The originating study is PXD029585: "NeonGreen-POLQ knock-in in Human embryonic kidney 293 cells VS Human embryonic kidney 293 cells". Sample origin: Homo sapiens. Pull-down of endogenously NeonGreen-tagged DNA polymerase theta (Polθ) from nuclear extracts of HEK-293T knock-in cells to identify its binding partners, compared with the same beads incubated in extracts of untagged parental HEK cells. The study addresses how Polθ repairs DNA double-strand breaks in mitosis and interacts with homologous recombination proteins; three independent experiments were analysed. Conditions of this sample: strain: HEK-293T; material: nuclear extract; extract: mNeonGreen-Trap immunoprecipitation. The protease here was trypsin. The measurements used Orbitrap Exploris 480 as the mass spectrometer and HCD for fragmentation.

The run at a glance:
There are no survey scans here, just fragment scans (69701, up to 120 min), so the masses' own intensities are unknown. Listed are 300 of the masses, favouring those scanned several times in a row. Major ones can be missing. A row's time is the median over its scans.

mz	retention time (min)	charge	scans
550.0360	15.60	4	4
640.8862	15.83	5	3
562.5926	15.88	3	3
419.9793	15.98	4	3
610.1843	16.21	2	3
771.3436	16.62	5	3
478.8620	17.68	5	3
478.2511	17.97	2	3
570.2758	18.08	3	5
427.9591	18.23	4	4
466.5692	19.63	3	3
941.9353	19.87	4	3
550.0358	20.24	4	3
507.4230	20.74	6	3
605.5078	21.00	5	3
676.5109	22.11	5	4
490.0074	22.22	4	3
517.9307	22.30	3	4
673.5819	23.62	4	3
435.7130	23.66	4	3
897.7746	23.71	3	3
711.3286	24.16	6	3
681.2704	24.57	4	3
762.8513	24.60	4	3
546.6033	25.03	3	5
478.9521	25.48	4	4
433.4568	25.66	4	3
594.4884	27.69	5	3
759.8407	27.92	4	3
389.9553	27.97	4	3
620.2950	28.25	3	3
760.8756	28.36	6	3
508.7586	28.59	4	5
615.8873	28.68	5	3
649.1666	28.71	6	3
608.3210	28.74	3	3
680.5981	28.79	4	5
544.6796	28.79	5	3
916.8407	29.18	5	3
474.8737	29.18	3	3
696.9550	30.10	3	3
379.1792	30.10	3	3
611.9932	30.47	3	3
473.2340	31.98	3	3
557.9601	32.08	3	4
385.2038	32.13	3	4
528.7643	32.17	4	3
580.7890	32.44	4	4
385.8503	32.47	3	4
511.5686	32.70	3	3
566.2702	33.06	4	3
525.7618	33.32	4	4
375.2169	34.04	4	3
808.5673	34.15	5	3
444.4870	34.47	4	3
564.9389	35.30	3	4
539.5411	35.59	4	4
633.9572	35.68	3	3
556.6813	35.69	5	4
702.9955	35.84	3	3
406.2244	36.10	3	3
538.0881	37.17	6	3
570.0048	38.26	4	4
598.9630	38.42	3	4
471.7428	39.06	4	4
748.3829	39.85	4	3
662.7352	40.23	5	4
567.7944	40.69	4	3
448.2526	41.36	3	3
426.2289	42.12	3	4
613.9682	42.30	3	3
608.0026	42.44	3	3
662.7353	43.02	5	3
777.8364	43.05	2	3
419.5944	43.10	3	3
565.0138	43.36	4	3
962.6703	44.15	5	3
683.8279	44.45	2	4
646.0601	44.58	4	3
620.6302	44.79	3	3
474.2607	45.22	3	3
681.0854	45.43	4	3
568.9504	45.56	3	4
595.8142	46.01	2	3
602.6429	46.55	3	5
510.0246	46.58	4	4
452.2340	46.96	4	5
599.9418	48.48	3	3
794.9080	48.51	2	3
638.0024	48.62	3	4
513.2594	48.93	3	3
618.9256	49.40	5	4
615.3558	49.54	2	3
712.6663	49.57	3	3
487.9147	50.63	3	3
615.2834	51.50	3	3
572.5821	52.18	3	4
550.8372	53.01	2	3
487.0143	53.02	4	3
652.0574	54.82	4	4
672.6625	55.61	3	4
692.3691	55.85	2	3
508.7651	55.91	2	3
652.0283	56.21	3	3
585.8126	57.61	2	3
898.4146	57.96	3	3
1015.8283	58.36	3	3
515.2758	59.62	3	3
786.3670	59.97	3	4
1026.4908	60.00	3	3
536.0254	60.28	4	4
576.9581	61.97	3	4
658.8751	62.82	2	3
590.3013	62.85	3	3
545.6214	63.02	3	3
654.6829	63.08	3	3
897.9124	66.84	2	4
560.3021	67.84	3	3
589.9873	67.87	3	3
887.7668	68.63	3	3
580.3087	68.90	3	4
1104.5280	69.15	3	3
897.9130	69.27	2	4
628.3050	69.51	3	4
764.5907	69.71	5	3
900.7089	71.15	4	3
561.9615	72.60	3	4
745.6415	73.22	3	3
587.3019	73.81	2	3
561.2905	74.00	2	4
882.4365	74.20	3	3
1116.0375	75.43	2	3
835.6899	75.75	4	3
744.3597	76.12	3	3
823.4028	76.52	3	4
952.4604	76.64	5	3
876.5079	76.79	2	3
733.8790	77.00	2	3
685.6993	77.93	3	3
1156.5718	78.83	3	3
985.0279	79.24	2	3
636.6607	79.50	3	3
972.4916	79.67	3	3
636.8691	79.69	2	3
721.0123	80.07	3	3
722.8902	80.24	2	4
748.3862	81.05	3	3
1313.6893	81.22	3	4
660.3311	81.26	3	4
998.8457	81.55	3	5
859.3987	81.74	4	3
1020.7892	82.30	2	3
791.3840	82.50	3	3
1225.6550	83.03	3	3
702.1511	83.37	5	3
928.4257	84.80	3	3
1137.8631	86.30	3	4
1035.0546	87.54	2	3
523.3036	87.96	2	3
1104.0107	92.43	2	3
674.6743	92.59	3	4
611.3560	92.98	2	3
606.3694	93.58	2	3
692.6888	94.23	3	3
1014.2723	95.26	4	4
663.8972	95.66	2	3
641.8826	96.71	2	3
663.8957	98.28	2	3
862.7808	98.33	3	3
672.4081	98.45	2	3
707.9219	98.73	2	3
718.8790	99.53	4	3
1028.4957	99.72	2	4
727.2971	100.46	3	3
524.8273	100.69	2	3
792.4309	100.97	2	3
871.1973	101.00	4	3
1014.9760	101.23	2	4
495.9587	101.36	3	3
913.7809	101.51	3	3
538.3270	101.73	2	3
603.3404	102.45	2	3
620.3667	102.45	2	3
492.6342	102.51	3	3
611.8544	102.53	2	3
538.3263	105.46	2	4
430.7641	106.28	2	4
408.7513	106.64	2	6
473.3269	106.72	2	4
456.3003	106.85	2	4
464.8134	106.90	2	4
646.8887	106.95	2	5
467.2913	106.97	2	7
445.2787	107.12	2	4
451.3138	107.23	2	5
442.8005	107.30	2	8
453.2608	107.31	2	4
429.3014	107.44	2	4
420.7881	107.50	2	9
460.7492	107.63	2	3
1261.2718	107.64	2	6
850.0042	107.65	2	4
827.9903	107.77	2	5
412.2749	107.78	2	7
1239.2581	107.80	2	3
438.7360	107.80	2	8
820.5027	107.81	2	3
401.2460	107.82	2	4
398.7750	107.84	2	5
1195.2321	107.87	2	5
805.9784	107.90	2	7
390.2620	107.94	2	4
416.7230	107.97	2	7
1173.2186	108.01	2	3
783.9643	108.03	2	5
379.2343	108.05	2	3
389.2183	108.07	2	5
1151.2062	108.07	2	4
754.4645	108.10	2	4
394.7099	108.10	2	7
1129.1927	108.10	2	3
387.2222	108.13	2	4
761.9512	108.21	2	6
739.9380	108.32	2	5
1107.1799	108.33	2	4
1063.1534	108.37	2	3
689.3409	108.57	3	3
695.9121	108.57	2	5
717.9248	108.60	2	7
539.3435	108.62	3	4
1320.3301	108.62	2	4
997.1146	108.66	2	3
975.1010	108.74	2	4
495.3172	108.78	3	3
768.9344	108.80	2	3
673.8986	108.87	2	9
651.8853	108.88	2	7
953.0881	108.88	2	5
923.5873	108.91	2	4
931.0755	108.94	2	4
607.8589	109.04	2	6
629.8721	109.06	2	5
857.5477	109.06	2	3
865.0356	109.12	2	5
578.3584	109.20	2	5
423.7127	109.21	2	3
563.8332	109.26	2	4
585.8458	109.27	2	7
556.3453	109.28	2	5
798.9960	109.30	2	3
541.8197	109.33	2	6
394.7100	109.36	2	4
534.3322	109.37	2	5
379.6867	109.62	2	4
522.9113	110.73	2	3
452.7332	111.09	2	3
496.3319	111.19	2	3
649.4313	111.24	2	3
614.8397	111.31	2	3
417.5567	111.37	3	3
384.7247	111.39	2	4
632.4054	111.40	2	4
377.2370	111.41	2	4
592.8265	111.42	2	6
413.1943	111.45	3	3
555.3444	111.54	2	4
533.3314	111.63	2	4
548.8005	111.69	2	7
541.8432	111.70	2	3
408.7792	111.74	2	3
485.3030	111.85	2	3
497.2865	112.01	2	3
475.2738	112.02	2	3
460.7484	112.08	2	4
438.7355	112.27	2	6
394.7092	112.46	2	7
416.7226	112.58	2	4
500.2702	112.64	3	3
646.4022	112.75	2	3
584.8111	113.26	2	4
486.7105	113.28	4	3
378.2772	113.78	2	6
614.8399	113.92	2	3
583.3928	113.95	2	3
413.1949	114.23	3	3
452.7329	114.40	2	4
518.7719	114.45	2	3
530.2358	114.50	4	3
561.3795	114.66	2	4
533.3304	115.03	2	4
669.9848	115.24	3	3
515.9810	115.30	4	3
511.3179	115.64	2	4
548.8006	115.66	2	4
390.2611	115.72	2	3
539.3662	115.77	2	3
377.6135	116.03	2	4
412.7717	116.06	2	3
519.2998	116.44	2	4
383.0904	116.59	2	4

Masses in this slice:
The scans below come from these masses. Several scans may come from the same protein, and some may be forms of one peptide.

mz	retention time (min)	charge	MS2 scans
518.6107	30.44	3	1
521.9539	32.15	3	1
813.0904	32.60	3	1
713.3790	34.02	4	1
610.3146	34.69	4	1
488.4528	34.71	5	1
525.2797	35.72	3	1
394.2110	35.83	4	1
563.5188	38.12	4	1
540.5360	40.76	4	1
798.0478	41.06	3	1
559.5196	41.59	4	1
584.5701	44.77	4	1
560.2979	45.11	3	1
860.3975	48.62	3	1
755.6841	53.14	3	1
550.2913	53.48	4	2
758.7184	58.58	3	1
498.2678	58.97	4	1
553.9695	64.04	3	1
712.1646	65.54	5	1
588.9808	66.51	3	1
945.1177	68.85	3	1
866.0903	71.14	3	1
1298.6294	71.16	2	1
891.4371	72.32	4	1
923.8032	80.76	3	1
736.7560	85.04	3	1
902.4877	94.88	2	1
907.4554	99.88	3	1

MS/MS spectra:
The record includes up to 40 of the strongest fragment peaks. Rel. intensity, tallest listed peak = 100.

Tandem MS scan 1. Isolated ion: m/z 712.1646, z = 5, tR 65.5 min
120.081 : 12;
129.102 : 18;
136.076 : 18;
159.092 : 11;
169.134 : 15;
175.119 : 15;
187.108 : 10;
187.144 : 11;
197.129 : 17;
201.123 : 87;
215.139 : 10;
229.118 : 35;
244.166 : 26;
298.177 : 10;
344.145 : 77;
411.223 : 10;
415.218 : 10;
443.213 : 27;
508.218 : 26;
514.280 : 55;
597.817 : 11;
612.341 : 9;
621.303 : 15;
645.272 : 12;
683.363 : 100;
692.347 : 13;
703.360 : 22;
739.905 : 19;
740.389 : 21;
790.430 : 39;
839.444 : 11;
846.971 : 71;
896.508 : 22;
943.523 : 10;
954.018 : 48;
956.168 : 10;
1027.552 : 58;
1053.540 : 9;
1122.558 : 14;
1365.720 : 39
Peak identities: y1 +R (175.119) | y4 +SMD (508.218) | y5 +L (621.303) | y6 +A (692.347) | a2 (215.139)
First choice: LELREENPLNHNVVDASTAHRIDGLAALSMDR - about even, 60%; something unlisted - about even, 40%
From: BCL-6 corepressor (BCOR, Q6W2J9), if the peptide is right
Probably mixed in: DLDVITIPSKDVVMVHEPK, 3+, precursor 712.39. Ions: b2 (229.118) | y2 (244.166) | b3 (344.145) | b4 (443.213) | y7 (839.444) | y9 (1053.540) | y12 (1365.720)

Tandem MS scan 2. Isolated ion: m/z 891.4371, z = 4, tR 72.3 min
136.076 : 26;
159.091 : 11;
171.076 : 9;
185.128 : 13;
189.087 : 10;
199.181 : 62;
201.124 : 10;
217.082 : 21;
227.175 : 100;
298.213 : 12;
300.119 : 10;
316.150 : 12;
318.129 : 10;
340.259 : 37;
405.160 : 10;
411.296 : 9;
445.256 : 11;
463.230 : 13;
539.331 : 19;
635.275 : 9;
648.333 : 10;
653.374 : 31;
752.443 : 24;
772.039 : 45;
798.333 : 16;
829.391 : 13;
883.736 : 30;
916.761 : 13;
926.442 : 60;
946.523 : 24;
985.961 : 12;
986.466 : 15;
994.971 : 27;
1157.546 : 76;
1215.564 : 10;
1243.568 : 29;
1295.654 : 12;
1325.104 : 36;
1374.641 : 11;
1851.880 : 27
Peak identities: y5 (539.331) | y6 +N (653.374) | y7 +V (752.443) | y8^2+ +H (445.256) | y9 +G (946.523) | y11 +YW (1295.654) | y11^2+ (648.333) | y16 (1851.880) | y16^2+ (926.442) | y17^2+ +H (994.971) | y20^2+ +PEV (1157.546) | y20^3+ (772.039) | y22^2+ +GD (1243.568) | y22^3+ (829.391) | y23^2+ +Y (1325.104) | y23^3+ (883.736) | y24^2+ +V (1374.641) | y24^3+ (916.761) | b2 +LL (227.175) | b3 +L (340.259) | b4 +A (411.296) | y17-18^2+ (985.961) | y17-17^2+ (986.466) | a2 (199.181) | internal-ST-18 (171.076) | internal-LA (185.128) | internal-ST (189.087) | internal-SE (217.082) | internal-LLA (298.213) | internal-TSE-18 (300.119) | internal-SEV (316.150) | internal-TSE (318.129) | internal-STSE (405.160) | internal-PEVH (463.230) | imm. Y (136.076) | imm. W (159.091)
First choice: LLLASTSEVYGDPEVHPQSEDYWGHVNPIGPR - highly likely, 90%
From: UDP-glucuronic acid decarboxylase 1 (UXS1, Q8NBZ7)

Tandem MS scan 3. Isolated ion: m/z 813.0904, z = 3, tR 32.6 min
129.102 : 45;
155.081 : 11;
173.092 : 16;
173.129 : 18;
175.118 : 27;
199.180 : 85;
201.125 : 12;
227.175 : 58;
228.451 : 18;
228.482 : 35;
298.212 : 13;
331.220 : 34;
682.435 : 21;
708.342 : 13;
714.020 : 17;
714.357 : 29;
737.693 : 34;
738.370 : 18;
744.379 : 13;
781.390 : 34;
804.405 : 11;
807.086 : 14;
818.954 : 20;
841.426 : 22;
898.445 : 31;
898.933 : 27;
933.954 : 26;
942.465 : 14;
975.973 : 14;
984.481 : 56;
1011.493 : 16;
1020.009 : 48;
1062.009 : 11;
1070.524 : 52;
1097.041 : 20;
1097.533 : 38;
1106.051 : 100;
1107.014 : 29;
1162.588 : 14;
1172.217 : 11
Peak identities: y1 +R (175.118) | y2 +R (331.220) | y14^2+ (744.379) | y16^2+ +GH (841.426) | y17^2+ +N (898.445) | y18^2+ +A (933.954) | y19^2+ +T (984.481) | y20^2+ +A (1020.009) | y21^2+ +T (1070.524) | y21^3+ (714.020) | y22^2+ +A (1106.051) | y23^2+ +L (1162.588) | b2 +LL (227.175) | b3 +A (298.212) | y15-17^2+ (804.405) | y19-17^2+ (975.973) | y20-17^2+ (1011.493) | y21-17^2+ (1062.009) | y22-18^2+ (1097.041) | y22-17^2+ (1097.533) | a2 (199.180) | p-18^3+ (807.086) | internal-AT-18 (155.081) | internal-AT (173.092) | y21^3+ isotope (714.357)
First choice: LLATATANGHGLKGNDESAGLDRR - highly likely, 90%
From: Ubiquitin carboxyl-terminal hydrolase 36 (USP36, Q9P275)

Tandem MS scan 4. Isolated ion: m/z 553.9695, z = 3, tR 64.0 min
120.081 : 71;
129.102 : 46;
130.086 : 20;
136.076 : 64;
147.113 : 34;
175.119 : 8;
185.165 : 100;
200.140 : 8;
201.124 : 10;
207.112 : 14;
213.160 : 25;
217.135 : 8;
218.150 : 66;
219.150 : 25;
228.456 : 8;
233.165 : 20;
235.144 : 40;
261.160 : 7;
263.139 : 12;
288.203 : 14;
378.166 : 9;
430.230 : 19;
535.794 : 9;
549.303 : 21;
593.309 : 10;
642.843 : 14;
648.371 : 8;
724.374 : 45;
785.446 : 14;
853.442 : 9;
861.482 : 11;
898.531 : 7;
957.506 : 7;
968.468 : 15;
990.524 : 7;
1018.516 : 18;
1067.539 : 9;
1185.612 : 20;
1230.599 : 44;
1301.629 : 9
Peak identities: y1 +K (147.113) | y2 +A (218.150) | y4 +PD (430.230) | y8 (957.506) | y9^2+ +L (535.794) | y10 +D (1185.612) | y10^2+ (593.309) | y11^2+ +V (642.843) | y12^2+ +Y (724.374) | b2 +LV (213.160) | y1-18 (129.102) | y1-17 (130.086) | y2-18 (200.140) | y2-17 (201.124) | a2 (185.165) | internal-VY-28 (235.144) | internal-VY (263.139) | internal-YVD (378.166) | imm. Y (136.076)
First choice: LVYVDLLREEPDAK - almost certain, 99%
From: BCL-6 corepressor (BCOR, Q6W2J9)

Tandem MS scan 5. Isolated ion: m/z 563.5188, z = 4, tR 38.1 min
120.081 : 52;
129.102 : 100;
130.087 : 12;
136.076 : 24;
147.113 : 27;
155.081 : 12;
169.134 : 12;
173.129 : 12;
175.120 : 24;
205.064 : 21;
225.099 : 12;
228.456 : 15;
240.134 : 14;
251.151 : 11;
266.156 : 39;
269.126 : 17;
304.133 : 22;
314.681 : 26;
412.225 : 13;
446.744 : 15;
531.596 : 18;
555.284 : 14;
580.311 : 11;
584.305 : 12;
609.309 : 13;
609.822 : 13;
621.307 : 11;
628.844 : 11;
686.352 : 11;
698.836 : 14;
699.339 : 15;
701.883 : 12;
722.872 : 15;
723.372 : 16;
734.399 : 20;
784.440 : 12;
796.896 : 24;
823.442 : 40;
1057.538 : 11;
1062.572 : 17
Peak identities: y1 +K (147.113) | y7 (823.442) | y7^2+ (412.225) | y9 +AY (1057.538) | y12^2+ +DSH (698.836) | y14^2+ +PV (796.896) | y14^3+ (531.596) | b2 +M(+15.99)G (205.064) | b3 +V (304.133) | y1-18 (129.102) | y1-17 (130.087) | b3-64 (240.134) | internal-PGN (269.126) | imm. Y (136.076) | y12^2+ isotope (699.339)
First choice: M(+15.99)GVSPGNPVDSHAYPHIQNSK - highly likely, 90%
From: BCL-6 corepressor (BCOR, Q6W2J9)

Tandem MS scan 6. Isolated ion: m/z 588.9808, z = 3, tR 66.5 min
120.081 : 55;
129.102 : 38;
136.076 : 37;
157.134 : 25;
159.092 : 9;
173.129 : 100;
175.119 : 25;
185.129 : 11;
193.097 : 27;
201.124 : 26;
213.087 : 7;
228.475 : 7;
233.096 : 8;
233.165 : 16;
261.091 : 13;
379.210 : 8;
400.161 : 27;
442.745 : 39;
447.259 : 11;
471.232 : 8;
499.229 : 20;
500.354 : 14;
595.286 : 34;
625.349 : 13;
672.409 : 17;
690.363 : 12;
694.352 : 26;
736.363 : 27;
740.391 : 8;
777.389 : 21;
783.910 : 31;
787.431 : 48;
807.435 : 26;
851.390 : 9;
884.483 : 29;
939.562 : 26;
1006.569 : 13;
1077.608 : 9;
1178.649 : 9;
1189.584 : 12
Peak identities: y1 +R (175.119) | y3 +FG (379.210) | y6 +YGH (736.363) | b11^2+ (625.349) | imm. F (120.081) | imm. Y (136.076)
First choice: KPIYQRTAAYGHFGR - highly likely, 90%
From: S-adenosylmethionine synthase isoform type-2 (MAT2A, P31153)

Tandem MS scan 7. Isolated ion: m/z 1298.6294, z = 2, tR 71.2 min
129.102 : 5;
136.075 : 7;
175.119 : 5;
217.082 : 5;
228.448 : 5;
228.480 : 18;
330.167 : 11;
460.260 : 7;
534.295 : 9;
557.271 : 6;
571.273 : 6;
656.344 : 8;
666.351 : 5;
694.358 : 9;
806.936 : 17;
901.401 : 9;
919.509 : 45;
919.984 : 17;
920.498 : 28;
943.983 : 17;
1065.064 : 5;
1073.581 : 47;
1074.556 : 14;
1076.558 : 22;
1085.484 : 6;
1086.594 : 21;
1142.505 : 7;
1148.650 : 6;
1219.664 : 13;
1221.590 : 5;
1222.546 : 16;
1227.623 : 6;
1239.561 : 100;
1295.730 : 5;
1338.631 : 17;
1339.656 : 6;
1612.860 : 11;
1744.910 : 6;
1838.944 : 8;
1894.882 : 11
Peak identities: y8 (901.401) | y10 +PS (1085.484) | y11 +G (1142.505) | y12 +P (1239.561) | y13 +V (1338.631) | y18 (1894.882) | b2 +SE (217.082) | b3 +I (330.167) | y1-18 (129.102) | y12-17 (1222.546) | internal-PSSWV (557.271) | internal-PSSWVV (656.344)
First choice: SEIISTAPSSWVVPGPSPNEENNGK - highly likely, 90%
From: BCL-6 corepressor (BCOR, Q6W2J9)

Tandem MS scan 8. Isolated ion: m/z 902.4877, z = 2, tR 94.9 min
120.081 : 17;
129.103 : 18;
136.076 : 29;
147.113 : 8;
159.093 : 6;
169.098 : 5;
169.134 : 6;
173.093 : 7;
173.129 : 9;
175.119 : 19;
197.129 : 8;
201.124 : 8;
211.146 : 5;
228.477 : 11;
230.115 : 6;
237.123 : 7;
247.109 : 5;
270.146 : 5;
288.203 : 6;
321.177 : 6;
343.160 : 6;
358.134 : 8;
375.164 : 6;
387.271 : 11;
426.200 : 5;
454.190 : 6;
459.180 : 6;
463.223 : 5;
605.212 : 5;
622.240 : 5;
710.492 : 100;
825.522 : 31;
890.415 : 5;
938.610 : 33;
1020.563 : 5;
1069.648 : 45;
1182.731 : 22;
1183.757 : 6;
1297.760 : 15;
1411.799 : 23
Peak identities: y1 +R (175.119) | y2 +L (288.203) | y3 +V (387.271) | y6 +PLI (710.492) | y7 +D (825.522) | y8 +I (938.610) | y9 +M (1069.648) | y10 +L (1182.731) | y11 +D (1297.760) | y12 +N (1411.799) | b5 (622.240) | b2-18 (247.109) | b3-18 (375.164) | a2 (237.123) | internal-PL (211.146) | internal-TQ (230.115) | internal-NDL (343.160) | internal-QND (358.134) | imm. Y (136.076)
First choice: YTQNDLMIDPLIVLR - almost certain, 99%
From: Integrator complex subunit 2 (INTS2, Q9H0H0)

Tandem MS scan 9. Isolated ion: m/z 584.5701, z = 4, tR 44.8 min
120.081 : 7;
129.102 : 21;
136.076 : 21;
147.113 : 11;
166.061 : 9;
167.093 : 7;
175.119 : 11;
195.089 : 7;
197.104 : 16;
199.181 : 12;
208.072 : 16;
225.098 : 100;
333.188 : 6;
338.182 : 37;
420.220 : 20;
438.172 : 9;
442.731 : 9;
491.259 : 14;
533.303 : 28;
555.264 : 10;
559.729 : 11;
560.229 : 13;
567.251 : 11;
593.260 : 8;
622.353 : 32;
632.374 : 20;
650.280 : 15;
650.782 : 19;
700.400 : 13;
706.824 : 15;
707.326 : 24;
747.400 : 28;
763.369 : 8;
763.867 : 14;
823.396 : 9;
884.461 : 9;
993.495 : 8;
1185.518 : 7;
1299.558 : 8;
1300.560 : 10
Peak identities: y1 +K (147.113) | y12^2+ (622.353) | y14^2+ +GV (700.400) | b7 (823.396) | b9 +IG (993.495) | y1-18 (129.102)
First choice: KPHTTEEIGVPISRN(+0.98)GSTLGLK - about even, 50%; something unlisted - about even, 50%
From: Ubiquitin carboxyl-terminal hydrolase 36 (USP36, Q9P275), if the peptide is right

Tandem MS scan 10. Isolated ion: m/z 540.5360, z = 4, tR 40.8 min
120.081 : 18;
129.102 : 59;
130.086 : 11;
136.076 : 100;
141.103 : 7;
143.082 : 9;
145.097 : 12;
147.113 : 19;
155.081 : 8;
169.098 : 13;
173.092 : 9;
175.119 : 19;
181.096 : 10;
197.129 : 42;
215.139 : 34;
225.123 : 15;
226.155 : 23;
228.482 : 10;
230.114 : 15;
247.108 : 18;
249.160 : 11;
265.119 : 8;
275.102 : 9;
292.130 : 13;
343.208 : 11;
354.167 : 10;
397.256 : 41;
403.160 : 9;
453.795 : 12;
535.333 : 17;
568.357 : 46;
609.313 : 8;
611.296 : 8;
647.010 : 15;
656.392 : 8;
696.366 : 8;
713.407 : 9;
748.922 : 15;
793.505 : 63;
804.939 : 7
Peak identities: y1 +R (175.119) | y3 +PA (343.208) | y5 +PK (568.357) | y7 +PK (793.505) | y7^2+ (397.256) | y8^2+ +I (453.795) | y9^2+ +Y (535.333) | y12^2+ +NNQ (713.407) | y13^2+ +A (748.922) | b2-18 (225.123) | b3-18 (354.167) | a2 (215.139) | internal-PA-28 (141.103) | internal-PA (169.098) | internal-PK (226.155) | internal-YQ (292.130) | imm. Y (136.076)
First choice: ELEYQANNQYIPKPKPAR - almost certain, 99%
From: UDP-glucuronic acid decarboxylase 1 (UXS1, Q8NBZ7)

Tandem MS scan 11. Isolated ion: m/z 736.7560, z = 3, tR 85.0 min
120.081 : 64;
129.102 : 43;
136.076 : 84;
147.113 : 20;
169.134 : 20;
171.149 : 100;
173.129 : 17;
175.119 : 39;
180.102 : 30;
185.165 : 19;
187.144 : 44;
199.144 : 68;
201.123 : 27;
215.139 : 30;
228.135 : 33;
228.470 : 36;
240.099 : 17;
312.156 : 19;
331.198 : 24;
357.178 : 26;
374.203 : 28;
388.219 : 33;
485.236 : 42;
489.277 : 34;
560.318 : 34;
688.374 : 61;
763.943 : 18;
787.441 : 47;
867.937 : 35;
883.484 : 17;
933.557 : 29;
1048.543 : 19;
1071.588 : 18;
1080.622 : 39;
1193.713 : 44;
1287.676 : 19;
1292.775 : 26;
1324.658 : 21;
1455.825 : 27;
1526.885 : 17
Peak identities: y1 +K (147.113) | y4 +PGS (388.219) | y8 (933.557) | y9 +F (1080.622) | y10 +L (1193.713) | y11 +V (1292.775) | y12 +Y (1455.825) | y13 +A (1526.885) | y13^2+ (763.943) | b2 +VV (199.144) | y1-18 (129.102) | y15-17^2+ (883.484) | a2 (171.149) | internal-LN (228.135) | imm. F (120.081) | imm. Y (136.076)
First choice: VVLNQQAYVLFYLRIPGSK - almost certain, 99%
From: Ubiquitin carboxyl-terminal hydrolase 36 (USP36, Q9P275)

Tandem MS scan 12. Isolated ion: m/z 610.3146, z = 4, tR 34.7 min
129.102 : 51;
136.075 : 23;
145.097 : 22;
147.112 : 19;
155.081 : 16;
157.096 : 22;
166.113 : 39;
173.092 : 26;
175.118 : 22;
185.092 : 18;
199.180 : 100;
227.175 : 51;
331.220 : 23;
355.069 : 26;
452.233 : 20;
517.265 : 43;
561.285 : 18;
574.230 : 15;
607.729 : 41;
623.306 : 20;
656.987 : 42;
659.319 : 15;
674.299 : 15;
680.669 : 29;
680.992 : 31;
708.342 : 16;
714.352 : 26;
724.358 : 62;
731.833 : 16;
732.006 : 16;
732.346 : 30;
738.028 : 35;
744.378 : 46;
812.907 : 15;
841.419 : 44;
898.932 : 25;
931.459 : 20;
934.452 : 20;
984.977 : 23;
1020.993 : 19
Compared with scan 3, the neutral mass is about 0.98 Da heavier. Recurring here: scan 3's b2, y1, y2, y14^2+ and y16^2+. Shifted by that mass, divided by the ion's charge: scan 3's y17^2+ to 898.932, y18^2+ to 934.452, y19^2+ to 984.977, y21^3+ to 714.352.
Peak identities: y1 +R (175.118) | y2 +R (331.220) | y2^2+ (166.113) | y8^2+ (452.233) | y14^2+ (744.378) | y15^2+ +H (812.907) | y16^2+ +G (841.419) | y16^3+ (561.285) | y17^2+ +N(+0.98) (898.932) | y18^2+ +A (934.452) | y18^3+ (623.306) | y19^2+ +T (984.977) | y19^3+ (656.987) | y20^3+ +A (680.669) | y21^3+ +T (714.352) | y22^3+ +A (738.028) | b2 +LL (227.175) | b20-18^2+ (931.459) | a2 (199.180) | internal-AT-28 (145.097) | internal-AT-18 (155.081) | internal-AT (173.092)
First choice: LLATATAN(+0.98)GHGLKGNDESAGLDRR - almost certain, 98%
From: Ubiquitin carboxyl-terminal hydrolase 36 (USP36, Q9P275)

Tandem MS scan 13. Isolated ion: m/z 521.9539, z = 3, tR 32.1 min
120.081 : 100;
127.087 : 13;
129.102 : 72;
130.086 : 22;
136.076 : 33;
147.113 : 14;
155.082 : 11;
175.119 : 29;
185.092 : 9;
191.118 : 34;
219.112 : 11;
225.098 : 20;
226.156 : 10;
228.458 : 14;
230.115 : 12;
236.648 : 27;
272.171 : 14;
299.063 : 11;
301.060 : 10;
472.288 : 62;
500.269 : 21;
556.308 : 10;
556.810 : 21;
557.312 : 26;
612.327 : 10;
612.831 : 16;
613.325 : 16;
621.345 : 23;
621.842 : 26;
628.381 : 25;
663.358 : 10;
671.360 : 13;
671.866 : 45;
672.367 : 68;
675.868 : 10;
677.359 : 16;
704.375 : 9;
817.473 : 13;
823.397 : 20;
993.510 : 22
Peak identities: y1 +R (175.119) | y4 +PIS (472.288) | y4^2+ (236.648) | y6 +GV (628.381) | b2 +KP (226.156) | b7 (823.397) | b9 +IG (993.510)
First choice: KPHTTEEIGVPISR - almost certain, 99%
From: Ubiquitin carboxyl-terminal hydrolase 36 (USP36, Q9P275)

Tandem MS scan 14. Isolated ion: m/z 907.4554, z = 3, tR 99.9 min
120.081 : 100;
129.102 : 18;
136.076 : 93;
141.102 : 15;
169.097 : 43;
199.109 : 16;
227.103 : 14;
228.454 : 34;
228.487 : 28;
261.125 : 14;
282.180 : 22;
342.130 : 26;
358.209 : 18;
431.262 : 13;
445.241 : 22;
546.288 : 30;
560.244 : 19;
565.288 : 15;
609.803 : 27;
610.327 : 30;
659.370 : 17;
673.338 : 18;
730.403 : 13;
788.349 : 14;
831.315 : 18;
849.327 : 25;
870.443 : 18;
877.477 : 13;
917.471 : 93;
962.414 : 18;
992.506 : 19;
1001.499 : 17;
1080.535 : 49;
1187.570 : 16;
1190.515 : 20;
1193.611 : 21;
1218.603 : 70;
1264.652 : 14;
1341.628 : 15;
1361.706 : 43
Peak identities: y3 +PNK (358.209) | y4 +S (445.241) | y6 +LD (673.338) | y8 +PF (917.471) | y9 +Y (1080.535) | y10 +I (1193.611) | y11 +A (1264.652) | y12 +P (1361.706) | b5 (610.327) | b7 +PY (870.443) | b8 +M (1001.499) | b10 +EG (1187.570) | y1-18 (129.102) | b12-18 (1341.628) | internal-PA-28 (141.102) | internal-PA (169.097) | internal-TP (199.109) | internal-PY (261.125) | internal-PAI (282.180) | imm. F (120.081) | imm. Y (136.076)
First choice: LPWVNPYMEGATPAIYPFLDSPNK - almost certain, 99%
From: BCL-6 corepressor (BCOR, Q6W2J9)

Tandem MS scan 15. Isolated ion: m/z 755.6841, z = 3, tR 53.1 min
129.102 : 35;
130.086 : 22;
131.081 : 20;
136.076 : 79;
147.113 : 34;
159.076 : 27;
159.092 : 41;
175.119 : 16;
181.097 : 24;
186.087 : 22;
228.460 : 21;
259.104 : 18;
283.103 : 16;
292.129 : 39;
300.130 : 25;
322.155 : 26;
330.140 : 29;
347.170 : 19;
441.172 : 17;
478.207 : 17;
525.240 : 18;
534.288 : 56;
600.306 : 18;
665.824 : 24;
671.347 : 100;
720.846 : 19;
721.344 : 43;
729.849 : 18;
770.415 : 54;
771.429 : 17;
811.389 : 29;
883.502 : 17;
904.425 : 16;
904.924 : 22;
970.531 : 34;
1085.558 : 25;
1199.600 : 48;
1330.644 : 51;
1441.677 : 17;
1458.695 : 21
Peak identities: y1 +K (147.113) | y5 (534.288) | y6 +H (671.347) | y7 +V (770.415) | y8 +L (883.502) | y9 +S (970.531) | y10 +D (1085.558) | y11 +N (1199.600) | y11^2+ (600.306) | y12 +M (1330.644) | y12^2+ (665.824) | y13 +Q (1458.695) | y13^2+ (729.849) | y14^2+ +Y (811.389) | y15^2+ +W (904.425) | b2 +AS (159.076) | b4 +NG (330.140) | y1-18 (129.102) | y1-17 (130.086) | y13-17 (1441.677) | y13-18^2+ (720.846) | y13-17^2+ (721.344) | b5-17 (441.172) | a2 (131.081) | internal-GQ (186.087) | internal-SNG (259.104) | internal-YQ (292.129) | internal-NGQ (300.130) | internal-QWY (478.207) | imm. Y (136.076) | imm. W (159.092) | y15^2+ isotope (904.924)
First choice: ASNGQWYQMNDSLVHSSNVK - almost certain, 99%
From: Ubiquitin carboxyl-terminal hydrolase 36 (USP36, Q9P275)

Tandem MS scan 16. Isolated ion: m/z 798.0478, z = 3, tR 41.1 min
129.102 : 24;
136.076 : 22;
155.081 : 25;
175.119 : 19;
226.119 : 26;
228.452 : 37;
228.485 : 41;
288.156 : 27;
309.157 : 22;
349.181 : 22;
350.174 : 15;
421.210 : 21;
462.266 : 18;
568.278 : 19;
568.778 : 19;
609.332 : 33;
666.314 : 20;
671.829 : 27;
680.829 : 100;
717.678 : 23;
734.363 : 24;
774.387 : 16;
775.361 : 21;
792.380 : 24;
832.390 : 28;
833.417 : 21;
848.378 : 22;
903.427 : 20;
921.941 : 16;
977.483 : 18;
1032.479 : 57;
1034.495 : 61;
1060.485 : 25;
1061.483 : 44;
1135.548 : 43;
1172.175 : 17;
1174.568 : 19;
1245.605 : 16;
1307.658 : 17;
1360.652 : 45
Peak identities: y1 +R (175.119) | y3 +SS (349.181) | y4 +I (462.266) | y5 +F (609.332) | y7 +SH (833.417) | y9 +GS (977.483) | y10 +G (1034.495) | y11 +T (1135.548) | y11^2+ (568.278) | y14 +PGA (1360.652) | y14^2+ (680.829) | y20^2+ (921.941) | y24^3+ (717.678) | b10 (775.361) | b11 +G (832.390) | b12 +A (903.427) | b13 +E (1032.479) | y13-18 (1245.605) | y14-18^2+ (671.829) | p-17^3+ (792.380) | internal-PG (155.081) | internal-PGA (226.119) | internal-ISS (288.156) | internal-PGPG (309.157) | y11^2+ isotope (568.778)
First choice: SPGPGPGPGAGAEPGATGGSSHFISSR - almost certain, 99%
From: ATPase family AAA domain-containing protein 2B (ATAD2B, Q9ULI0)

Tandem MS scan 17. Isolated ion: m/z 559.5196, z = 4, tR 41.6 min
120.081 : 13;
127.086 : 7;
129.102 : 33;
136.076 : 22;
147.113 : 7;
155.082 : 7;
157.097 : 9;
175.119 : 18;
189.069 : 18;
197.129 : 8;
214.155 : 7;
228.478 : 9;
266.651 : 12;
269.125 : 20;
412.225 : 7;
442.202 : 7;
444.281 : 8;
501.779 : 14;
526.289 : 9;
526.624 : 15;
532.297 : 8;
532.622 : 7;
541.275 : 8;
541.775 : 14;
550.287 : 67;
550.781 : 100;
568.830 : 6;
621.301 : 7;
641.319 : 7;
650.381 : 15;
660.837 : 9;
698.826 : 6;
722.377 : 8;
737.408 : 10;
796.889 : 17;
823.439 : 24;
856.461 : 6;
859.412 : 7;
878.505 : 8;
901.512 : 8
Compared with scan 5, the neutral mass is about 16.00 Da lighter. The peaks in common include scan 5's y1, y7, y7^2+, y12^2+ and y14^2+. Shifted by that mass: scan 5's b2 to 189.069.
Peak identities: y1 +K (147.113) | y7 (823.439) | y7^2+ (412.225) | y11^2+ (641.319) | y12^2+ +D (698.826) | y14^2+ +PV (796.889) | b2 +MG (189.069) | y1-18 (129.102) | imm. Y (136.076)
First choice: MGVSPGNPVDSHAYPHIQNSK - highly likely, 90%
From: BCL-6 corepressor (BCOR, Q6W2J9)

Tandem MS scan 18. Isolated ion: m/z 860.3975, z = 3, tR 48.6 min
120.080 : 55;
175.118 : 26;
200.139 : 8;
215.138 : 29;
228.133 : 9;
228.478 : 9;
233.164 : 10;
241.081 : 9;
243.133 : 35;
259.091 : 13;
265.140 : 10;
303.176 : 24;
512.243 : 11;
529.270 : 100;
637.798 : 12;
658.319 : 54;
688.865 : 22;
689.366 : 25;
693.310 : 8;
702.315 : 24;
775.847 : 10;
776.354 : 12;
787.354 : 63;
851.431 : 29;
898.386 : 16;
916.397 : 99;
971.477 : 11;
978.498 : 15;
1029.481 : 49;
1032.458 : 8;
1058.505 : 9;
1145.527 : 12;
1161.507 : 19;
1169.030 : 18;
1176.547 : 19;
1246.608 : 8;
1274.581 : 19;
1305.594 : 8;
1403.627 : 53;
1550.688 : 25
Peak identities: y1 +R (175.118) | y2 +Q (303.176) | y4 +PE (529.270) | y4^2+ (265.140) | y5 +E (658.319) | y6 +E (787.354) | y7 +E (916.397) | y8 +L (1029.481) | y9 +F (1176.547) | y10 +E (1305.594) | y20^2+ (1169.030) | b2 +LE (243.133) | b9 (971.477) | b10 +S (1058.505) | b11 +S (1145.527) | b12 +E (1274.581) | b12^2+ (637.798) | b13 +E (1403.627) | b13^2+ (702.315) | b14 +F (1550.688) | b14^2+ (775.847) | y4-17 (512.243) | y7-18 (898.386) | b13-18^2+ (693.310) | a2 (215.138) | internal-EE-18 (241.081) | internal-EE (259.091) | imm. F (120.080) | b14^2+ isotope (776.354)
First choice: LESTARPSESSEEFLEEEPEQR - almost certain, 99%
From: Soluble lamin-associated protein of 75 kDa (FAM169A, Q9Y6X4)

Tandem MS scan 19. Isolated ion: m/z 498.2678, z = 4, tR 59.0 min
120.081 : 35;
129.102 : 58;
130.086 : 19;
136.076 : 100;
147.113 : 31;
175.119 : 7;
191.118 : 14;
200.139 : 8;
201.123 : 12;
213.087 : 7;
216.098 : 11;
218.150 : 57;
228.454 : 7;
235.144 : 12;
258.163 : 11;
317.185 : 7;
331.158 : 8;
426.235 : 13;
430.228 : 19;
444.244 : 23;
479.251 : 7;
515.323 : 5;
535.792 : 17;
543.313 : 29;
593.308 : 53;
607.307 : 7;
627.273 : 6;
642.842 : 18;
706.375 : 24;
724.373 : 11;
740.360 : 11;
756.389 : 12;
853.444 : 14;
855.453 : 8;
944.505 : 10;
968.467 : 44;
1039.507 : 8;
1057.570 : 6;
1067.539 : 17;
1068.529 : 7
Against scan 4, this peptide measures about 330.16 Da heavier. Recurring here: scan 4's y1, y2, y4, y9^2+, y10^2+, y11^2+ and y12^2+. Moved by the same mass: scan 4's b2 to 543.313 (b5 here).
Peak identities: y1 +K (147.113) | y2 +A (218.150) | y4 +PD (430.228) | y8^2+ (479.251) | y9^2+ +L (535.792) | y10^2+ +D (593.308) | y11^2+ +V (642.842) | y12^2+ +Y (724.373) | b3 +SDK (331.158) | b4 +L (444.244) | b5 +V (543.313) | b6 +Y (706.375) | y1-18 (129.102) | y1-17 (130.086) | y2-18 (200.139) | y2-17 (201.123) | b4-18 (426.235) | internal-PD (213.087) | imm. Y (136.076)
First choice: SDKLVYVDLLREEPDAK - almost certain, 99%
From: BCL-6 corepressor (BCOR, Q6W2J9)

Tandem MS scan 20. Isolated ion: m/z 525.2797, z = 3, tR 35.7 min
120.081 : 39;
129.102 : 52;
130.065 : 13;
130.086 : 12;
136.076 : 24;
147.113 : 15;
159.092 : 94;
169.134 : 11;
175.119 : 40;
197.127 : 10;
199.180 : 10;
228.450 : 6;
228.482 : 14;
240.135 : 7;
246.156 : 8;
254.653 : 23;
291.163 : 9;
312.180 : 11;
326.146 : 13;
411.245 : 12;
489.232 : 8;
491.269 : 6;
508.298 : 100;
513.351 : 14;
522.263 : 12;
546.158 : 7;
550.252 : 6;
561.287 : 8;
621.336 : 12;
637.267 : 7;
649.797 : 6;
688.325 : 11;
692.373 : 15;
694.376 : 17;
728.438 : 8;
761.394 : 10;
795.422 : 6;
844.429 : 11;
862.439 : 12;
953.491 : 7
Peak identities: y1 +R (175.119) | y2 +H (312.180) | y3 +V (411.245) | y4 +P (508.298) | y4^2+ (254.653) | y5 +W (694.376) | y6 +T (795.422) | y8 +AS (953.491) | b3 +TSH (326.146) | b5 +PV (522.263) | b6 +V (621.336) | b7 +A (692.373) | y4-17 (491.269) | b8-18 (761.394) | b9-18 (862.439) | internal-PV-28 (169.134) | internal-PV (197.127) | imm. W (159.092)
First choice: TSHPVVASTWPVHR - almost certain, 99%
From: Ubiquitin carboxyl-terminal hydrolase 36 (USP36, Q9P275)

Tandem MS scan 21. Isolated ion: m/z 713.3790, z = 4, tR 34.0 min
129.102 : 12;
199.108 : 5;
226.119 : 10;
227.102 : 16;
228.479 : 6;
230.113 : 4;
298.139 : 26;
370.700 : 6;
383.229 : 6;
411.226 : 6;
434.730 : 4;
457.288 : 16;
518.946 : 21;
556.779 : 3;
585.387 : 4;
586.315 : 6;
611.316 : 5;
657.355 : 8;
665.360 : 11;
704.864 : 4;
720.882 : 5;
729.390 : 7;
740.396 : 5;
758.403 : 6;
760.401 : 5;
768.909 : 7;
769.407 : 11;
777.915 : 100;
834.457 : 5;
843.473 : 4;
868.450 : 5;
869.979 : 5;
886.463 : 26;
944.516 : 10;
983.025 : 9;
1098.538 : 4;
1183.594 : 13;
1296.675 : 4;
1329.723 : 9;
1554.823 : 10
Peak identities: y4 (457.288) | y5 +K (585.387) | y7 +EE (843.473) | y8 +T (944.516) | y12 (1329.723) | y12^2+ (665.360) | y13^2+ +Q (729.390) | y14 +P (1554.823) | y14^2+ (777.915) | y14^3+ (518.946) | y15^2+ +I (834.457) | y16^2+ +A (869.979) | y18^2+ +PE (983.025) | b5 (586.315) | b6 +A (657.355) | b7 +T (758.403) | b8 +Q (886.463) | b10^2+ +PE (556.779) | b11 +A (1183.594) | b12 +I (1296.675) | y1-18 (129.102) | y13-17^2+ (720.882) | y14-18^2+ (768.909) | y14-17^2+ (769.407) | b7-18 (740.396) | b7-18^2+ (370.700) | b8-18 (868.450) | b8-18^2+ (434.730) | internal-PE-28 (199.108) | internal-QP (226.119) | internal-PE (227.102) | internal-TQ (230.113) | internal-PEA (298.139) | internal-PEAI (411.226) | internal-PQGTNI (611.316)
First choice: KEVTQATQPEAIPQGTNITEEKPGRK - almost certain, 99%
From: BCL-6 corepressor (BCOR, Q6W2J9)

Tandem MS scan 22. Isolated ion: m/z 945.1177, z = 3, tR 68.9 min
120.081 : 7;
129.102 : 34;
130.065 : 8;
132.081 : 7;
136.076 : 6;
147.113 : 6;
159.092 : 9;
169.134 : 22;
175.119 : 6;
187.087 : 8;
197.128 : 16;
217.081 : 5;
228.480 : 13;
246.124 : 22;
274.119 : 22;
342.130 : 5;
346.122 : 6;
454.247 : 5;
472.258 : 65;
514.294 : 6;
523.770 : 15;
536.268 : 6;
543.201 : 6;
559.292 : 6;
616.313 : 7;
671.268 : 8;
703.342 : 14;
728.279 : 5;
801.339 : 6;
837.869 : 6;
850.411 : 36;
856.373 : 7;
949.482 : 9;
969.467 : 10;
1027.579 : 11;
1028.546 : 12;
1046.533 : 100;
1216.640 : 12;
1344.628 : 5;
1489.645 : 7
Peak identities: y1 +K (147.113) | y4 +PPM (472.258) | y5 +S (559.292) | y6 +G (616.313) | y7 +S (703.342) | y8 +F (850.411) | y9 +V (949.482) | y10 +P (1046.533) | y10^2+ (523.770) | y12 +GL (1216.640) | b2 +SW (274.119) | b13 (1489.645) | b15^2+ +QG (837.869) | y1-18 (129.102) | y4-18 (454.247) | b7-18 (801.339) | a2 (246.124) | internal-PV-28 (169.134) | internal-PV (197.128) | internal-SE (217.081) | internal-SEE (346.122) | internal-PSDNE (543.201) | internal-PSDNEQ (671.268) | imm. F (120.081) | imm. W (159.092)
First choice: SWSEESLKPSDNEQGLPVFSGSPPMK - highly likely, 90%
From: BCL-6 corepressor (BCOR, Q6W2J9)

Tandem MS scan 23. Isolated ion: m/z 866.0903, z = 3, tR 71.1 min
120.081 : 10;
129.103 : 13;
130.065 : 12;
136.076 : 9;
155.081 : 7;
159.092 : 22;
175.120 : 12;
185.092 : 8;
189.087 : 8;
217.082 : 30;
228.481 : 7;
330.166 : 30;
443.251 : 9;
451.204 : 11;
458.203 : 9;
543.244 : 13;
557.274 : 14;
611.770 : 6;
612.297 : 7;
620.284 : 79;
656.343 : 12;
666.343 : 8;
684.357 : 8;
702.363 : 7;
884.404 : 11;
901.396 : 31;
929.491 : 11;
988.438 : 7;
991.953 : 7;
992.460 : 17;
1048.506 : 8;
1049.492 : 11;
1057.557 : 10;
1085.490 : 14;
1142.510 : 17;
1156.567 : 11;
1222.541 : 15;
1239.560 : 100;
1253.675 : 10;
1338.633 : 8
Same neutral mass as scan 7, in a different charge state and at about the same time. Shared peaks include that scan's b2, b3, y8, y10, y11, y12 and y13.
Peak identities: y8 (901.396) | y8^2+ (451.204) | y9 +S (988.438) | y10 +P (1085.490) | y10^2+ (543.244) | y11 +G (1142.510) | y12 +P (1239.560) | y12^2+ (620.284) | y13 +V (1338.633) | b2 +SE (217.082) | b3 +I (330.166) | b4 +I (443.251) | b7 +STA (702.363) | y1-18 (129.103) | y12-17 (1222.541) | y12-17^2+ (611.770) | b7-18 (684.357) | a2 (189.087) | internal-PG (155.081) | internal-PS (185.092) | internal-PSSW (458.203) | internal-PSSWV (557.274) | internal-PSSWVV (656.343) | imm. W (159.092)
First choice: SEIISTAPSSWVVPGPSPNEENNGK - highly likely, 90%
From: BCL-6 corepressor (BCOR, Q6W2J9)

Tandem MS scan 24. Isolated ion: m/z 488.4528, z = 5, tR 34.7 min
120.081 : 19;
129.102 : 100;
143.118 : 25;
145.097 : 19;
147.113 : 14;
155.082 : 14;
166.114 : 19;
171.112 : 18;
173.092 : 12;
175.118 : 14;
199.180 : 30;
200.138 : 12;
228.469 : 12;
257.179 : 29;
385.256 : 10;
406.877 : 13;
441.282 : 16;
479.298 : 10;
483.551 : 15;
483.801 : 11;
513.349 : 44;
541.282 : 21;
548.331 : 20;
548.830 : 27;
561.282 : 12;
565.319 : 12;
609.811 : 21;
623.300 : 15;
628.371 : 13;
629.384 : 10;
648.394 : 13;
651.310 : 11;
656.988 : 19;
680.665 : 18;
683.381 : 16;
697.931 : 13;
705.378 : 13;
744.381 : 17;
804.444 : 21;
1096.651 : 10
Peak identities: y1 +R (175.118) | y2^2+ +R (166.114) | y14^2+ (744.381) | y16^3+ +GH (561.282) | y18^3+ +AN(+0.98) (623.300) | y19^3+ +T (656.988) | y20^3+ +A (680.665) | a2 (199.180)
First choice: LLATATAN(+0.98)GHGLKGNDESAGLDRR - about even, 45%; something unlisted - about even, 55%
From: Ubiquitin carboxyl-terminal hydrolase 36 (USP36, Q9P275), if the peptide is right

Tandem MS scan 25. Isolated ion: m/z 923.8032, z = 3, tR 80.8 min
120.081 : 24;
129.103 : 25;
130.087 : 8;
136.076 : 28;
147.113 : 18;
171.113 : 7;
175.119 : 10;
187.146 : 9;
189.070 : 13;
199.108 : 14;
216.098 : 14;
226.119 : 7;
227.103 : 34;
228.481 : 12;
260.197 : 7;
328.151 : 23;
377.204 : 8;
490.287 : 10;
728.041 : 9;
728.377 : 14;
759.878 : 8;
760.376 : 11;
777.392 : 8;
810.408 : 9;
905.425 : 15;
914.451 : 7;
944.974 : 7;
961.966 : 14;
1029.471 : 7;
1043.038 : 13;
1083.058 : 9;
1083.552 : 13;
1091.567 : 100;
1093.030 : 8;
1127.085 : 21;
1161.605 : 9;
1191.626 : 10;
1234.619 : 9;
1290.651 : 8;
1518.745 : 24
Peak identities: y1 +K (147.113) | y2 +L (260.197) | y3^2+ +L (187.146) | y16^2+ (944.974) | y18^2+ +PV (1043.038) | y19^2+ +P (1091.567) | y20^2+ +A (1127.085) | y22^2+ +SQ (1234.619) | b2 +MG (189.070) | y1-18 (129.103) | y1-17 (130.087) | y19-17^2+ (1083.058) | b17-17^2+ (905.425) | y19-17^2+ isotope (1083.552)
First choice: MGLSQAPPVSWNGERESDVVQELLK - highly likely, 90%
From: Ubiquitin carboxyl-terminal hydrolase 36 (USP36, Q9P275)

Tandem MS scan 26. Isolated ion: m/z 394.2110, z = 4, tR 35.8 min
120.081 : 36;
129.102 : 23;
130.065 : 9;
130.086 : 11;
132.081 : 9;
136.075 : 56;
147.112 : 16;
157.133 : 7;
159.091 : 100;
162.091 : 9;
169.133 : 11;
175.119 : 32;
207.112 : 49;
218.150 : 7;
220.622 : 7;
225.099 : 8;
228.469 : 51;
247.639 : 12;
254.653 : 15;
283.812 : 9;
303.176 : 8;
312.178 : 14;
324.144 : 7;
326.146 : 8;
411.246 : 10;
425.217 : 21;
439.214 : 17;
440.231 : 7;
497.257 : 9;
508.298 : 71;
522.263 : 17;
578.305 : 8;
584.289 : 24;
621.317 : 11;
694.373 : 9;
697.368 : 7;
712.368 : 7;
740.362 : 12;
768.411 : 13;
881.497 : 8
Same neutral mass as scan 20, at another charge and at about the same time. The peaks in common include that scan's b3, b5, y1, y2, y3, y4, y4^2+ and y5.
Peak identities: y1 +R (175.119) | y2 +H (312.178) | y3 +V (411.246) | y4 +P (508.298) | y4^2+ (254.653) | y5 +W (694.373) | b3 +TSH (326.146) | b5 +PV (522.263) | imm. W (159.091)
First choice: TSHPVVASTWPVHR - almost certain, 99%
From: Ubiquitin carboxyl-terminal hydrolase 36 (USP36, Q9P275)
Probably mixed in: SFWHHLALSGHQR, 4+, precursor 394.70. Ions: y2 (303.176) | y4 (497.257) | y5 (584.289) | y7 (768.411) | y8 (881.497)

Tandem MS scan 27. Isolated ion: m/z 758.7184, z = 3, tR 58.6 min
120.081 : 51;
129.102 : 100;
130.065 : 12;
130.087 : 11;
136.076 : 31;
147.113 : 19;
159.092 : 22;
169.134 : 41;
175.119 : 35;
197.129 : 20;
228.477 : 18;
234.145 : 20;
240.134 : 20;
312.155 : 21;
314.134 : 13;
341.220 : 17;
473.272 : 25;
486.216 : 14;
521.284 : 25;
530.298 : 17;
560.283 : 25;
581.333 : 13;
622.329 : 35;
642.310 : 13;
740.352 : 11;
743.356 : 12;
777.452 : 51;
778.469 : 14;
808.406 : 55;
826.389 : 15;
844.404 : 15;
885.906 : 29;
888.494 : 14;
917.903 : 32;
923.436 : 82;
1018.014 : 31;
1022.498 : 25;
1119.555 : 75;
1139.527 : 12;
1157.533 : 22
Peak identities: y1 +K (147.113) | y2 +S (234.145) | y5 +FTV (581.333) | y7 +PV (777.452) | y1-18 (129.102) | y1-17 (130.087) | y8-17 (888.494) | b12-18^2+ (740.352) | imm. F (120.081) | imm. Y (136.076)
First choice: ISDFHETYTFKQPVFTVSK - about even, 60%; something unlisted - about even, 40%
From: BCL-6 corepressor (BCOR, Q6W2J9), if the peptide is right
Probably mixed in: EKTPSAETPSEPVDWTFAQR, 3+, precursor 759.37. Ions: y1 (175.119) | y4 (521.284) | y5 (622.329) | b7 (743.356) | y6 (808.406) | b8 (844.404) | y7 (923.436) | y9 (1119.555) | b11 (1157.533)

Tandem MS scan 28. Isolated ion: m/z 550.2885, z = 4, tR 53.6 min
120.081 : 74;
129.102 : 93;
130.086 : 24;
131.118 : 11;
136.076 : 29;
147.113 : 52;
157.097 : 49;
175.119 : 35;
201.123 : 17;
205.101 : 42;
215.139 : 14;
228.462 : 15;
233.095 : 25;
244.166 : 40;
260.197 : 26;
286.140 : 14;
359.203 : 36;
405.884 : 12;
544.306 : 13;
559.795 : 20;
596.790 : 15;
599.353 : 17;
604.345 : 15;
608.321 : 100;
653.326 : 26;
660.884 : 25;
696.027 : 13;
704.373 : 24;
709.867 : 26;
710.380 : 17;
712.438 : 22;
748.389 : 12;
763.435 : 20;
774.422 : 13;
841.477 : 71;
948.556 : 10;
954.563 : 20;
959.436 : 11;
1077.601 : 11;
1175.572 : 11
Peak identities: y1 +R (175.119) | y8^2+ (559.795) | y9^2+ +P (608.321) | y9^3+ (405.884) | a2 (215.139) | imm. F (120.081) | imm. Y (136.076)
First choice: ELHDLFNLPHDRPYFKR via the M+1 peak - about even, 55%; something unlisted - about even, 45%
From: Ufm1-specific protease 2 (UFSP2, Q9NUQ7), if the peptide is right

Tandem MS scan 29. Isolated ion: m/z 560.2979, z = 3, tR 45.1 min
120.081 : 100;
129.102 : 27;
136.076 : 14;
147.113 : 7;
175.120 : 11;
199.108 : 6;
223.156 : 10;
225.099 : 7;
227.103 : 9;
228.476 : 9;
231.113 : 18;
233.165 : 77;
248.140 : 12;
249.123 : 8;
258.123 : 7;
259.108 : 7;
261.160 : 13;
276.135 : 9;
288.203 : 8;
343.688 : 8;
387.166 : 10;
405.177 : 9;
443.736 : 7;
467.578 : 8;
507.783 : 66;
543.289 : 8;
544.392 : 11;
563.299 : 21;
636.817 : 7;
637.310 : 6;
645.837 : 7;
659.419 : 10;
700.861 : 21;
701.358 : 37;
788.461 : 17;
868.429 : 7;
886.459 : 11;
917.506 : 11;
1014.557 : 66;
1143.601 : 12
Peak identities: y1 +K (147.113) | y4 +IKR (544.392) | y5 +D (659.419) | y6 +E (788.461) | y7 +E (917.506) | y8 +P (1014.557) | y8^2+ (507.783) | y9 +E (1143.601) | y10^2+ +F (645.837) | b2 +FI (261.160) | y1-18 (129.102) | y9-18^2+ (563.299) | y11-18^2+ (700.861) | y11-17^2+ (701.358) | a2 (233.165) | internal-EP-28 (199.108) | internal-EP (227.103) | internal-QF-28 (248.140) | internal-QF (276.135) | internal-QFE-18 (387.166) | internal-QFE (405.177) | imm. F (120.081)
First choice: FIQFEPEEDIKRK - almost certain, 99%
From: Ufm1-specific protease 2 (UFSP2, Q9NUQ7)

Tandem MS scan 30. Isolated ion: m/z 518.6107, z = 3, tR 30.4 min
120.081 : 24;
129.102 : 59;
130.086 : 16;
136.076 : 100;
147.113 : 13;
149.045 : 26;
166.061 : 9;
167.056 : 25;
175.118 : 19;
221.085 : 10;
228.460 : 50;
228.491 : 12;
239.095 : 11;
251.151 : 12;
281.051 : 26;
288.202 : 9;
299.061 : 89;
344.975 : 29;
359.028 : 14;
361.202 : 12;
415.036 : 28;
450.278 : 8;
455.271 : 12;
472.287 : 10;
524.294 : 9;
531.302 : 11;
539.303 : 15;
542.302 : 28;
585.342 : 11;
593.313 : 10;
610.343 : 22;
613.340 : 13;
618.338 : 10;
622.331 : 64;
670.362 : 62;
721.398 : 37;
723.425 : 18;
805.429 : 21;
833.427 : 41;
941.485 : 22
Peak identities: y1 +K (147.113) | y3 +RF (450.278) | y5 +GD (622.331) | y6 +V (721.398) | y6^2+ (361.202) | y8 +GY (941.485) | b4 (455.271) | b5 +S (542.302) | b6 +A (613.340) | b7 +G (670.362) | b8 +Y (833.427) | y1-18 (129.102) | y1-17 (130.086) | b5-18 (524.294) | a6 (585.342) | a8 (805.429) | imm. F (120.081) | imm. Y (136.076)
First choice: RIANSAGYVGDRFK - almost certain, 99%
From: BCL-6 corepressor (BCOR, Q6W2J9)
Probably mixed in: RFVQSSQLANHIR, 3+, precursor 519.29. Ions: y1 (175.118) | y2 (288.202) | b4 (531.302) | y4 (539.303) | y5 (610.343) | b5 (618.338) | y6 (723.425)

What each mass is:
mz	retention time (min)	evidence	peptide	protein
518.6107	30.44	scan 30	RIANSAGYVGDRFK	BCOR
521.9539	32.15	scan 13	KPHTTEEIGVPISR	USP36
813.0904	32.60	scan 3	LLATATANGHGLKGNDESAGLDRR	USP36
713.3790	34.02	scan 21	KEVTQATQPEAIPQGTNITEEKPGRK	BCOR
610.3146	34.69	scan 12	LLATATAN(+0.98)GHGLKGNDESAGLDRR	USP36
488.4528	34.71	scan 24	LLATATAN(+0.98)GHGLKGNDESAGLDRR (only a guess)	USP36, if the peptide is right
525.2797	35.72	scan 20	TSHPVVASTWPVHR	USP36
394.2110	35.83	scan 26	TSHPVVASTWPVHR	USP36
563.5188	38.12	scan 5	M(+15.99)GVSPGNPVDSHAYPHIQNSK	BCOR
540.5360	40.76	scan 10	ELEYQANNQYIPKPKPAR	UXS1
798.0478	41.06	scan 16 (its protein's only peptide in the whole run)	SPGPGPGPGAGAEPGATGGSSHFISSR	ATAD2B (rests on one peptide)
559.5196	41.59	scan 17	MGVSPGNPVDSHAYPHIQNSK	BCOR
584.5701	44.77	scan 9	KPHTTEEIGVPISRN(+0.98)GSTLGLK (uncertain)	USP36, if the peptide is right
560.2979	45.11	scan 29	FIQFEPEEDIKRK	UFSP2
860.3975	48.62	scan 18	LESTARPSESSEEFLEEEPEQR	FAM169A
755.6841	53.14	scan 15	ASNGQWYQMNDSLVHSSNVK	USP36
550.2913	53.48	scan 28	ELHDLFNLPHDRPYFKR via the M+1 peak (uncertain)	UFSP2, if the peptide is right
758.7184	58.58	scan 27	ISDFHETYTFKQPVFTVSK (uncertain)	BCOR, if the peptide is right
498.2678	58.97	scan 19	SDKLVYVDLLREEPDAK	BCOR
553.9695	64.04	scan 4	LVYVDLLREEPDAK	BCOR
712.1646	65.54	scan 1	LELREENPLNHNVVDASTAHRIDGLAALSMDR (uncertain)	BCOR, if the peptide is right
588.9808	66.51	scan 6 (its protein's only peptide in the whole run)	KPIYQRTAAYGHFGR	MAT2A (rests on one peptide)
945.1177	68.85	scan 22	SWSEESLKPSDNEQGLPVFSGSPPMK	BCOR
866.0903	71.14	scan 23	SEIISTAPSSWVVPGPSPNEENNGK	BCOR
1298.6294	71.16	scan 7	SEIISTAPSSWVVPGPSPNEENNGK	BCOR
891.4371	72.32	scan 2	LLLASTSEVYGDPEVHPQSEDYWGHVNPIGPR	UXS1
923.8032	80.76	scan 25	MGLSQAPPVSWNGERESDVVQELLK	USP36
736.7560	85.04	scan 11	VVLNQQAYVLFYLRIPGSK	USP36
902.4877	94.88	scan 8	YTQNDLMIDPLIVLR	INTS2
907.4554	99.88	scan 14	LPWVNPYMEGATPAIYPFLDSPNK	BCOR

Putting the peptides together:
- Scans 2 and 10: 2 peptides of UDP-glucuronic acid decarboxylase 1 (UXS1, Q8NBZ7). These scans cover residues 197-228 and 394-411 of its 420 residues.
- Scans 3, 11, 12, 13, 15, 20, 25 and 26: 6 peptides of Ubiquitin carboxyl-terminal hydrolase 36 (USP36, Q9P275). These scans cover residues 389-427, 478-491, 585-608, 724-737 and 1007-1031 of its 1123 residues. Scans 9 and 24 may belong here too.
- Scans 4, 5, 7, 14, 17, 19, 21, 22, 23 and 30: 8 peptides of BCL-6 corepressor (BCOR, Q6W2J9). These scans cover residues 189-212, 291-311, 499-523, 800-816, 965-978, 1235-1260 and 1269-1294 of its 1755 residues. Scans 1 and 27 may belong here too.